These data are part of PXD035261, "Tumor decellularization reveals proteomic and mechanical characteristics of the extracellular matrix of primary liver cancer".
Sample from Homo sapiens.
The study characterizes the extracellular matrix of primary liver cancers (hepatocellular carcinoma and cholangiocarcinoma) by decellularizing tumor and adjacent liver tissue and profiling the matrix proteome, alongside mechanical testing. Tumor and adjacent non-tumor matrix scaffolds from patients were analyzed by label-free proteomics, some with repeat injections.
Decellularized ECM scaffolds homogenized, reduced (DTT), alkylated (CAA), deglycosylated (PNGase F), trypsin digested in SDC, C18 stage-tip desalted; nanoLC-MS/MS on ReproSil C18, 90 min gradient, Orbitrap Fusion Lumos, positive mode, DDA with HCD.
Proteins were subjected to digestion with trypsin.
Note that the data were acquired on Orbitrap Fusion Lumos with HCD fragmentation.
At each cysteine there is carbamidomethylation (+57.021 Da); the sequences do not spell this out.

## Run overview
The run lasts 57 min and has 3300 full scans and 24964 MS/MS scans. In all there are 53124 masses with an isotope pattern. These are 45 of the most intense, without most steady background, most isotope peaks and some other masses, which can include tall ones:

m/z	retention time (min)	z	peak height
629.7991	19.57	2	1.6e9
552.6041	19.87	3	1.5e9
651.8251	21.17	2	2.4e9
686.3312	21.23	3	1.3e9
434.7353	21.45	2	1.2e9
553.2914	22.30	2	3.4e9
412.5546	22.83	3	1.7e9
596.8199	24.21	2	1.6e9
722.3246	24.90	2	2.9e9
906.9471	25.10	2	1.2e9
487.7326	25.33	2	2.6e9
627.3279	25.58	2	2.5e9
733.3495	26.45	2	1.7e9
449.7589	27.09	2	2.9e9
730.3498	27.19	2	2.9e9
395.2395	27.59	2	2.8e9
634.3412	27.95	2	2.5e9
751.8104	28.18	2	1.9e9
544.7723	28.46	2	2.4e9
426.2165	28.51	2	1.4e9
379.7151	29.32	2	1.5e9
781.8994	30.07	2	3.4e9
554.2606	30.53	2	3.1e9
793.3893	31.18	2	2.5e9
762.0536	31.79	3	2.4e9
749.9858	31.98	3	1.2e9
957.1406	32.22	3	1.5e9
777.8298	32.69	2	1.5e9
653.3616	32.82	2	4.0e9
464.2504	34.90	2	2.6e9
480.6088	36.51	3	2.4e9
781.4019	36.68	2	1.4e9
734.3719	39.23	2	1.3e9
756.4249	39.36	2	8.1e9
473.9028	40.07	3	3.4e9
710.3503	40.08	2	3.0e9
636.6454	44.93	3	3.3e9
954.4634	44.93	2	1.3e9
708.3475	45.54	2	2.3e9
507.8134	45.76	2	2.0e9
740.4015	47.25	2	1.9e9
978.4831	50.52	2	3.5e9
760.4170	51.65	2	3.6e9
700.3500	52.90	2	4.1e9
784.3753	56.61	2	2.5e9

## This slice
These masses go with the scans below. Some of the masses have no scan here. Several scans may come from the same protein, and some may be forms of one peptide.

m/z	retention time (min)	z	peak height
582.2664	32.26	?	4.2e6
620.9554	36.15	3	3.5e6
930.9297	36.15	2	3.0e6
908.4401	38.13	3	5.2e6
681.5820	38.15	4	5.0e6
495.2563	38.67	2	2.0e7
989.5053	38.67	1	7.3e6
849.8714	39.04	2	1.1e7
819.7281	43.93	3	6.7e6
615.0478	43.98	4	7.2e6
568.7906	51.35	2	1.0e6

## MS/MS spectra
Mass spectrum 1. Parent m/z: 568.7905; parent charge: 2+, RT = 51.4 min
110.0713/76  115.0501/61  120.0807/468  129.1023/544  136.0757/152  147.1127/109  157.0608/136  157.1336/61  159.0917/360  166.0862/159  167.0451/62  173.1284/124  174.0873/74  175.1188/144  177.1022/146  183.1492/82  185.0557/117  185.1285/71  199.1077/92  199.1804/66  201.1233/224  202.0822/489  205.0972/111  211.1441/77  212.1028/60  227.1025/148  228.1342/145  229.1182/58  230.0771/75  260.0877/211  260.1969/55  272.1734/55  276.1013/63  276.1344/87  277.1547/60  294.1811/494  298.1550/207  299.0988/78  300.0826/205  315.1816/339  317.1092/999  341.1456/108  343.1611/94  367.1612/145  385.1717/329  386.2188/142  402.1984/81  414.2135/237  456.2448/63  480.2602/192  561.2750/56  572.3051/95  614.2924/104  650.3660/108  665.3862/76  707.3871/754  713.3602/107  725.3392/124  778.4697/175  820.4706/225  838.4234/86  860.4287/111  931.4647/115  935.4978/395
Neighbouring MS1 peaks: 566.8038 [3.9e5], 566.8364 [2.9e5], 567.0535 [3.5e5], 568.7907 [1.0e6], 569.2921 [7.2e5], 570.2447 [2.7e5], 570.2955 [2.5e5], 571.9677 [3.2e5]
Top hit: SNDIGGLWKF (99%)
Source protein: Flavin-containing monooxygenase 3 (FMO3, P31513)
Ion assignments: 115.0501 (int. GG), 120.0807 (immonium F), 159.0917 (immonium W), 166.0862 (y1), 174.0873 (a2), 185.0557 (b2-17), 201.1233 (int. DI-28), 202.0822 (b2), 228.1342 (int. IGG), 229.1182 (int. DI), 230.0771 (int. ND), 277.1547 (y2-17), 294.1811 (y2), 299.0988 (b3-18), 300.0826 (b3-17), 315.1816 (int. WK), 317.1092 (b3), 343.1611 (int. NDI), 414.2135 (int. GGLW), 480.2602 (y3), 650.3660 (y5), 707.3871 (y6), 820.4706 (y7), 935.4978 (y8)

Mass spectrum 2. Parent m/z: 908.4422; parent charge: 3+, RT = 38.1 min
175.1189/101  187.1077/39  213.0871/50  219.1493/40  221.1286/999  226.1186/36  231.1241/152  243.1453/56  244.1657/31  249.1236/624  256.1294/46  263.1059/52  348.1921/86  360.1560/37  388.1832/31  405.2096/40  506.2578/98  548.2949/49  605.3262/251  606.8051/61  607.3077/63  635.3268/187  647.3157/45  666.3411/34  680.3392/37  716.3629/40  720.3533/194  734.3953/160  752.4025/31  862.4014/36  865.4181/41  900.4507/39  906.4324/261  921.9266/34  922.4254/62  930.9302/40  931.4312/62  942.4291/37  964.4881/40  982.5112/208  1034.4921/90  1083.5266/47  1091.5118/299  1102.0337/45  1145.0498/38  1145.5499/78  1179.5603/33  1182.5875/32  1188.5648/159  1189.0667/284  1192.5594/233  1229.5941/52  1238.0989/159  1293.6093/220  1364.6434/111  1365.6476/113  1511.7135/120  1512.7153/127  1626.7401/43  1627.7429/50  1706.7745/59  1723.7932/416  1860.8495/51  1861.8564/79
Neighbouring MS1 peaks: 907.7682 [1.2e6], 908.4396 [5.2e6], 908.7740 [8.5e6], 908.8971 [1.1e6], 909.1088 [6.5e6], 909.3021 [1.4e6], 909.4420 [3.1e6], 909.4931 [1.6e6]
Top hit: TFVSSVNKHPDFATTGQWDVTTER (99%)
Source protein: Flavin-containing monooxygenase 3 (FMO3, P31513)
Ion assignments: 175.1189 (y1), 187.1077 (int. VS), 213.0871 (int. PD), 221.1286 (a2), 243.1453 (int. NK), 249.1236 (b2), 348.1921 (b3), 360.1560 (int. PDF), 388.1832 (y3-17), 405.2096 (y3), 506.2578 (y4), 605.3262 (y5), 606.8051 (b11^2), 607.3077 (b11^2 iso1), 680.3392 (b12^2), 720.3533 (y6), 862.4014 (y15^2), 906.4324 (y7), 921.9266 (y16-18^2), 922.4254 (y16-17^2), 930.9302 (y16^2), 931.4312 (y16^2 iso1), 982.5112 (b9-18), 1034.4921 (y8), 1091.5118 (y9), 1145.0498 (y20^2), 1145.5499 (y20^2 iso1), 1179.5603 (y21-18^2), 1188.5648 (y21^2), 1189.0667 (y21^2 iso1), 1192.5594 (y10), 1229.5941 (y22-17^2), 1238.0989 (y22^2), 1293.6093 (y11), 1364.6434 (y12), 1365.6476 (y12 iso1), 1511.7135 (y13), 1512.7153 (y13 iso1), 1626.7401 (y14), 1627.7429 (y14 iso1), 1706.7745 (y15-17), 1723.7932 (y15), 1860.8495 (y16), 1861.8564 (y16 iso1)

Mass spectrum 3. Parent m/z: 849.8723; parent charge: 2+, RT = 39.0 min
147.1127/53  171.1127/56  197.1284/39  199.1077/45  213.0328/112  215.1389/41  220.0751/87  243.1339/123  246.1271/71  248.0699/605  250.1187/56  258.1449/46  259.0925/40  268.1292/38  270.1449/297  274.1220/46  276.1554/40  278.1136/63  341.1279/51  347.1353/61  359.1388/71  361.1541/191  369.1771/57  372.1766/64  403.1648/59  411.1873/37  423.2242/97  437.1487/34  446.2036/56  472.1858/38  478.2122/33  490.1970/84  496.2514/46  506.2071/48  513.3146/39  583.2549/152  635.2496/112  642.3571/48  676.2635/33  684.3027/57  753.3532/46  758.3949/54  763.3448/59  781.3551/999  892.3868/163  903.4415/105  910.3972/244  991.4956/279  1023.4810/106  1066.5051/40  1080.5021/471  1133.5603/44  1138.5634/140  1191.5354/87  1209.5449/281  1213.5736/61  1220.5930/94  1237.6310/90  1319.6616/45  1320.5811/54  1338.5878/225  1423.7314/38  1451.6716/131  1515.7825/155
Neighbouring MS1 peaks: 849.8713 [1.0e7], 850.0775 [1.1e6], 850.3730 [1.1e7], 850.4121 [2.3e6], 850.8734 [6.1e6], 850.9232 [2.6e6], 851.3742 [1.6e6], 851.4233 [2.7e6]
Top hit: SCLEEGLEPTCFEK (99%)
Source protein: Flavin-containing monooxygenase 3 (FMO3, P31513)
Ion assignments: 147.1127 (y1), 171.1127 (int. GL), 199.1077 (int. PT), 215.1389 (int. LE-28), 220.0751 (a2), 243.1339 (int. LE), 246.1271 (int. CL-28), 248.0699 (b2), 258.1449 (y2-18), 259.0925 (int. EE), 274.1220 (int. CL), 276.1554 (y2), 341.1279 (int. PTC-18), 359.1388 (int. PTC), 361.1541 (b3), 372.1766 (int. LEE), 403.1648 (int. CLE), 423.2242 (y3), 437.1487 (int. CFE), 472.1858 (b4-18), 490.1970 (b4), 506.2071 (int. PTCF), 583.2549 (y4), 635.2496 (int. PTCFE), 676.2635 (b6), 684.3027 (y5), 763.3448 (y6-18), 781.3551 (y6), 892.3868 (y7-18), 910.3972 (y7), 1023.4810 (y8), 1080.5021 (y9), 1191.5354 (y10-18), 1209.5449 (y10), 1320.5811 (y11-18), 1338.5878 (y11), 1451.6716 (y12)

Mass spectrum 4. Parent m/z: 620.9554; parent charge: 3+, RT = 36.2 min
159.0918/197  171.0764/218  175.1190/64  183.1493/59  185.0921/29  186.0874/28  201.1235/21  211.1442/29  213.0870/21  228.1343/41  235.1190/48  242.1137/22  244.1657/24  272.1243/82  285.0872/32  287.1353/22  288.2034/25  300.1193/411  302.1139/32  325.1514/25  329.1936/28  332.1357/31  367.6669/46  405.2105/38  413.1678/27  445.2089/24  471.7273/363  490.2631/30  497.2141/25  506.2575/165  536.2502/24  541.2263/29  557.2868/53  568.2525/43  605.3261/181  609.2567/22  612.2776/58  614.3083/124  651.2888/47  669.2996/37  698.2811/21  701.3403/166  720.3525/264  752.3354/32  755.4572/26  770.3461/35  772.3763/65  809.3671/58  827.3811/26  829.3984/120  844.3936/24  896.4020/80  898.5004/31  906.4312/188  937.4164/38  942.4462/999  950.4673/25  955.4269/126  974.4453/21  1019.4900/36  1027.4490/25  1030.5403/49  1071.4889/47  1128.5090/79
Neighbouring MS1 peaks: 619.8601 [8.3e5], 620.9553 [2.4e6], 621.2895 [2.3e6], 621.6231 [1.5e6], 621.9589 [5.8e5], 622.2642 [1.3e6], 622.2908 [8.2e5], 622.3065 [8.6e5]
Relative to scan 2, the neutral mass is about 862.46 Da lighter. Shared peaks include that scan's y1, y3, y4, y5, y6 and y7.
Top hit: HPDFATTGQWDVTTER (99%)
Source protein: Flavin-containing monooxygenase 3 (FMO3, P31513)
Ion assignments: 159.0918 (immonium W), 175.1190 (y1), 235.1190 (b2), 287.1353 (y2-17), 332.1357 (b3-18), 405.2105 (y3), 445.2089 (y7-17^2), 497.2141 (b4), 506.2575 (y4), 568.2525 (b5), 605.3261 (y5), 651.2888 (b6-18), 669.2996 (b6), 720.3525 (y6), 752.3354 (b7-18), 770.3461 (b7), 906.4312 (y7), 937.4164 (b9-18), 955.4269 (b9)

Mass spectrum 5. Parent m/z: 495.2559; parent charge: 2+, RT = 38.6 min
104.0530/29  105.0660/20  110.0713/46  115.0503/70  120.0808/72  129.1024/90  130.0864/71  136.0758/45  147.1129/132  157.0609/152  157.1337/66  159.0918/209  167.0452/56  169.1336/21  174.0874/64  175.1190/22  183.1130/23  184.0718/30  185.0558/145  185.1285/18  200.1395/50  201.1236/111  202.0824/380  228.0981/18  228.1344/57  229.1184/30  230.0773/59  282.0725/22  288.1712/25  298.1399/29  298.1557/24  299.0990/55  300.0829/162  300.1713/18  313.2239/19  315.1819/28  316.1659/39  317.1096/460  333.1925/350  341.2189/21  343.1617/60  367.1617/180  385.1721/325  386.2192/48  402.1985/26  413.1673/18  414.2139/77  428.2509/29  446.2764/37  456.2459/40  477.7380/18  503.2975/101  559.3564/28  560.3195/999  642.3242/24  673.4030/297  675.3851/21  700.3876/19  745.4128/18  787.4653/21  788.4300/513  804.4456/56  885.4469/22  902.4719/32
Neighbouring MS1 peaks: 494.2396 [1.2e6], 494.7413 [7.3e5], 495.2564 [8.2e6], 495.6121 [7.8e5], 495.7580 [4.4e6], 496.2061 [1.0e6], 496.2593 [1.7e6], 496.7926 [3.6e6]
Compared with scan 1, the neutral mass is about 147.07 Da lighter. Shared peaks include that scan's b2 and b3. Shifted by that mass: scan 1's y2 to 147.1129 (y1 here), y3 to 333.1925 (y2 here), y5 to 503.2975 (y4 here), y6 to 560.3195 (y5 here), y7 to 673.4030 (y6 here).
Top hit: SNDIGGLWK (99%)
Source protein: Flavin-containing monooxygenase 3 (FMO3, P31513)
Ion assignments: 115.0503 (int. GG), 129.1024 (y1-18), 130.0864 (y1-17), 147.1129 (y1), 159.0918 (immonium W), 174.0874 (a2), 184.0718 (b2-18), 185.0558 (b2-17), 201.1236 (int. DI-28), 202.0824 (b2), 228.1344 (int. IGG), 229.1184 (int. DI), 230.0773 (int. ND), 299.0990 (b3-18), 300.0829 (b3-17), 300.1713 (int. LW), 315.1819 (y2-18), 316.1659 (y2-17), 317.1096 (b3), 333.1925 (y2), 341.2189 (int. IGGL), 343.1617 (int. NDI), 413.1673 (b4-17), 414.2139 (int. GGLW), 446.2764 (y3), 503.2975 (y4), 560.3195 (y5), 673.4030 (y6), 788.4300 (y7), 885.4469 (y8-17), 902.4719 (y8)

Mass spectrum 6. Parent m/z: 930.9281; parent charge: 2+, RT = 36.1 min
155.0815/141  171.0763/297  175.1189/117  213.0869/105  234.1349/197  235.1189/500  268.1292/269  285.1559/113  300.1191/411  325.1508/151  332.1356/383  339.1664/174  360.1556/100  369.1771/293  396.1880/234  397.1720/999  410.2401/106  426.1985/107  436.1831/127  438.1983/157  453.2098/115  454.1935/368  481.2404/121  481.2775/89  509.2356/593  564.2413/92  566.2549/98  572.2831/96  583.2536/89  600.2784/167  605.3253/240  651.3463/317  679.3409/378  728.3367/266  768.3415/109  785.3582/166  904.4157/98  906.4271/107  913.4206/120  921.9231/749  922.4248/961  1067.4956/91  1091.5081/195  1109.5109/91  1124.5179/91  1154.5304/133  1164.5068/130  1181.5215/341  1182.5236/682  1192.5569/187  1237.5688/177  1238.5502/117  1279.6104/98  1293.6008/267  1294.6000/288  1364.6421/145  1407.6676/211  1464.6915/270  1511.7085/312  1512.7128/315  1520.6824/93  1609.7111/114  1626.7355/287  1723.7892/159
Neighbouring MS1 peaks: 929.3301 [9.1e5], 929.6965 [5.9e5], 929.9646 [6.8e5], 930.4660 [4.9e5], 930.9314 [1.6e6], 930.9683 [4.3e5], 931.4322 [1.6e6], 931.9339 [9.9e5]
Same neutral mass as scan 4, in a different charge state and at about the same time. Shared peaks include that scan's b2, y1, y5 and y7.
Top hit: HPDFATTGQWDVTTER (99%)
Source protein: Flavin-containing monooxygenase 3 (FMO3, P31513)
Ion assignments: 175.1189 (y1), 235.1189 (b2), 332.1356 (b3-18), 360.1556 (int. PDF), 509.2356 (y8-17^2), 605.3253 (y5), 906.4271 (y7), 921.9231 (parent-18^2), 922.4248 (parent-18^2 iso1), 1091.5081 (y9), 1192.5569 (y10), 1293.6008 (y11), 1294.6000 (y11 iso1), 1364.6421 (y12), 1511.7085 (y13), 1512.7128 (y13 iso1), 1609.7111 (y14-17), 1626.7355 (y14), 1723.7892 (y15)

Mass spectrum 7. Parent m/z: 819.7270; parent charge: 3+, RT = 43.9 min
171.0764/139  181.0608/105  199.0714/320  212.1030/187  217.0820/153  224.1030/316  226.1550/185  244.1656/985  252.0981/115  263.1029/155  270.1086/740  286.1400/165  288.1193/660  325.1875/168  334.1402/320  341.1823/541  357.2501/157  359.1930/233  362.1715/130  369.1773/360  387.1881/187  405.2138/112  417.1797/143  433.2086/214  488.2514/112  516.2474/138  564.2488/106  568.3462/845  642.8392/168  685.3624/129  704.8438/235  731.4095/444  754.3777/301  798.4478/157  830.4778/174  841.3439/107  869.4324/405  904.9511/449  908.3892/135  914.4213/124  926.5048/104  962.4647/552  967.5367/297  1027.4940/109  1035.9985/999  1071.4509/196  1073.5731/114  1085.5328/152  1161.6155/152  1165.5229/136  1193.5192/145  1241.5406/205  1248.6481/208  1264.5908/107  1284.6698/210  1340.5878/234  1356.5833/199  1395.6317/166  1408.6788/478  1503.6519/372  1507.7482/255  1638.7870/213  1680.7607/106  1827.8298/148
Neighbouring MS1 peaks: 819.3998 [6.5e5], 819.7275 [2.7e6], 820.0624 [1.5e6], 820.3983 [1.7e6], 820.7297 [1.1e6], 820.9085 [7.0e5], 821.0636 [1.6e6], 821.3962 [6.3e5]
Top hit: ESAVFDAVMVCSGHHVYPNLPK (99%)
Source protein: Flavin-containing monooxygenase 3 (FMO3, P31513)
Ion assignments: 199.0714 (b2-18), 212.1030 (int. PN), 217.0820 (b2), 226.1550 (y2-18), 244.1656 (y2), 263.1029 (int. FD), 270.1086 (b3-18), 286.1400 (int. DAV), 288.1193 (b3), 325.1875 (int. PNL), 334.1402 (int. FDA), 357.2501 (y3), 359.1930 (a4), 362.1715 (int. VFD), 369.1773 (b4-18), 387.1881 (b4), 405.2138 (int. SAVF), 417.1797 (int. DAVM), 433.2086 (int. AVFD), 488.2514 (int. YPNL), 516.2474 (b5-18), 568.3462 (y5), 704.8438 (y12^2), 731.4095 (y6), 754.3777 (y13^2), 830.4778 (y7), 869.4324 (y15^2), 904.9511 (y16^2), 962.4647 (y17^2), 967.5367 (y8), 1027.4940 (y18-17^2), 1035.9985 (y18^2), 1085.5328 (y19^2), 1161.6155 (y10), 1248.6481 (y11), 1408.6788 (y12), 1507.7482 (y13), 1638.7870 (y14)

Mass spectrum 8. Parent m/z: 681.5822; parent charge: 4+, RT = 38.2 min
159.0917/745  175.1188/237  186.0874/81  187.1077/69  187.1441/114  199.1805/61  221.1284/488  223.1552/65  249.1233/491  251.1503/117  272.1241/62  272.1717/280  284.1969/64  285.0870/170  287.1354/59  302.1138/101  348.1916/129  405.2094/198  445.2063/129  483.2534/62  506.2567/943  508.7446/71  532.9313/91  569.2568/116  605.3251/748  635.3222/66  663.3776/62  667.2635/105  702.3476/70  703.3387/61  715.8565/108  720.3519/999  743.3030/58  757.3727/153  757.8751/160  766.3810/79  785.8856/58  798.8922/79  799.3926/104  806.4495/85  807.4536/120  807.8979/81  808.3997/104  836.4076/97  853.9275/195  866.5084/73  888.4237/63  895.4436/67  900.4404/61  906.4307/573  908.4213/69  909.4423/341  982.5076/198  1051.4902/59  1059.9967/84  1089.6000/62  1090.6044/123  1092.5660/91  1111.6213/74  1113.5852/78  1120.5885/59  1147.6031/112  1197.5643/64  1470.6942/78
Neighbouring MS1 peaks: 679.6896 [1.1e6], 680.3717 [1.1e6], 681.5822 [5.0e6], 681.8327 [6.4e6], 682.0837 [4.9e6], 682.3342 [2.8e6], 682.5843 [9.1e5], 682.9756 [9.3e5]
The same neutral mass as scan 2, in a different charge state and at about the same time. Recurring here: that scan's b2, b3, y1, y3, y4, y5, y6 and y7.
Top hit: TFVSSVNKHPDFATTGQWDVTTER (90%)
Source protein: Flavin-containing monooxygenase 3 (FMO3, P31513)
Ion assignments: 159.0917 (immonium W), 175.1188 (y1), 186.0874 (int. GQ), 187.1077 (int. VS), 221.1284 (a2), 249.1233 (b2), 287.1354 (y2-17), 302.1138 (int. WD), 348.1916 (b3), 405.2094 (y3), 445.2063 (y7-17^2), 506.2567 (y4), 508.7446 (y8-18^2), 605.3251 (y5), 702.3476 (y6-18), 715.8565 (b13^2), 720.3519 (y6), 757.3727 (b14-18^2), 757.8751 (b14-18^2 iso1), 766.3810 (b14^2), 807.8979 (b15-18^2), 808.3997 (b15-18^2 iso1), 836.4076 (b16-18^2), 888.4237 (y7-18), 900.4404 (b17-18^2), 906.4307 (y7), 909.4423 (b17^2), 982.5076 (b9-18), 1051.4902 (b19-17^2), 1059.9967 (b19^2)

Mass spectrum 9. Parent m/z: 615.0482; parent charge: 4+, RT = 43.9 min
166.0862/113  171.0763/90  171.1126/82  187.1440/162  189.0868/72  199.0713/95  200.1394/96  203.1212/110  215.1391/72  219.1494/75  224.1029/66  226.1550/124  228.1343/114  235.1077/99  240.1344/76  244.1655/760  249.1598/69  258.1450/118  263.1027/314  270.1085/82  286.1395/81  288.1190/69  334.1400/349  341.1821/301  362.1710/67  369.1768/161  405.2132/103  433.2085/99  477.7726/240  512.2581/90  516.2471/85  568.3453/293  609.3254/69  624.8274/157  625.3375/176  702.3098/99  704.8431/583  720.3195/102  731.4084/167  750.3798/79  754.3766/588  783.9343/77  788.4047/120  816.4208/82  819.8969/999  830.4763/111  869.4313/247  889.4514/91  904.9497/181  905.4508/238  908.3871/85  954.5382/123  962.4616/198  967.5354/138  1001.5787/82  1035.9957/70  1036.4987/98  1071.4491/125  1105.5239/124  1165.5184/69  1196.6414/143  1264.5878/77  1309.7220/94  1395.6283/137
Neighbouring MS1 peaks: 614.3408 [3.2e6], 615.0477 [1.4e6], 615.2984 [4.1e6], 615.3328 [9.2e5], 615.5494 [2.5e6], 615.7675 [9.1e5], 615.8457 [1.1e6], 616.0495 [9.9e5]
The same neutral mass as scan 7, in a different charge state and at about the same time. The peaks in common include that scan's y7, y8, y12^2, y13^2, y15^2, y16^2, y17^2 and y18^2.
Top hit: ESAVFDAVMVCSGHHVYPNLPK (99%)
Source protein: Flavin-containing monooxygenase 3 (FMO3, P31513)
Ion assignments: 171.1126 (int. AV), 189.0868 (a2), 199.0713 (b2-18), 200.1394 (int. NL-28), 226.1550 (y2-18), 228.1343 (int. NL), 235.1077 (int. FD-28), 240.1344 (int. SAV-18), 244.1655 (y2), 258.1450 (int. SAV), 263.1027 (int. FD), 270.1085 (b3-18), 286.1395 (int. DAV), 288.1190 (b3), 334.1400 (int. FDA), 362.1710 (int. VFD), 369.1768 (b4-18), 405.2132 (int. SAVF), 433.2085 (int. AVFD), 516.2471 (b5-18), 568.3453 (y5), 624.8274 (y11^2), 702.3098 (b7-18), 704.8431 (y12^2), 720.3195 (b7), 731.4084 (y6), 754.3766 (y13^2), 819.8969 (y14^2), 830.4763 (y7), 869.4313 (y15^2), 904.9497 (y16^2), 905.4508 (y16^2 iso1), 962.4616 (y17^2), 967.5354 (y8), 1035.9957 (y18^2), 1036.4987 (y18^2 iso1)

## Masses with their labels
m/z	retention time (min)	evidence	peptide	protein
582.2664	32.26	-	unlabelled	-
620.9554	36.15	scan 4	HPDFATTGQWDVTTER	FMO3
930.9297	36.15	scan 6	HPDFATTGQWDVTTER	FMO3
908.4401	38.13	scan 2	TFVSSVNKHPDFATTGQWDVTTER	FMO3
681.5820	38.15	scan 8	TFVSSVNKHPDFATTGQWDVTTER	FMO3
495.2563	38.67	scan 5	SNDIGGLWK	FMO3
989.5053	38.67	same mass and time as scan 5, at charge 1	SNDIGGLWK	FMO3
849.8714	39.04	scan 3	SCLEEGLEPTCFEK	FMO3
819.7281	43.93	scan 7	ESAVFDAVMVCSGHHVYPNLPK	FMO3
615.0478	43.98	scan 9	ESAVFDAVMVCSGHHVYPNLPK	FMO3
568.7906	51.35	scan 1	SNDIGGLWKF	FMO3

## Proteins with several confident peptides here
- Scans 1, 2, 3, 4, 5, 6, 7, 8 and 9: 6 peptides of Flavin-containing monooxygenase 3 (FMO3, P31513). These scans cover residues 20-43, 108-131 and 136-157 of its 532 residues.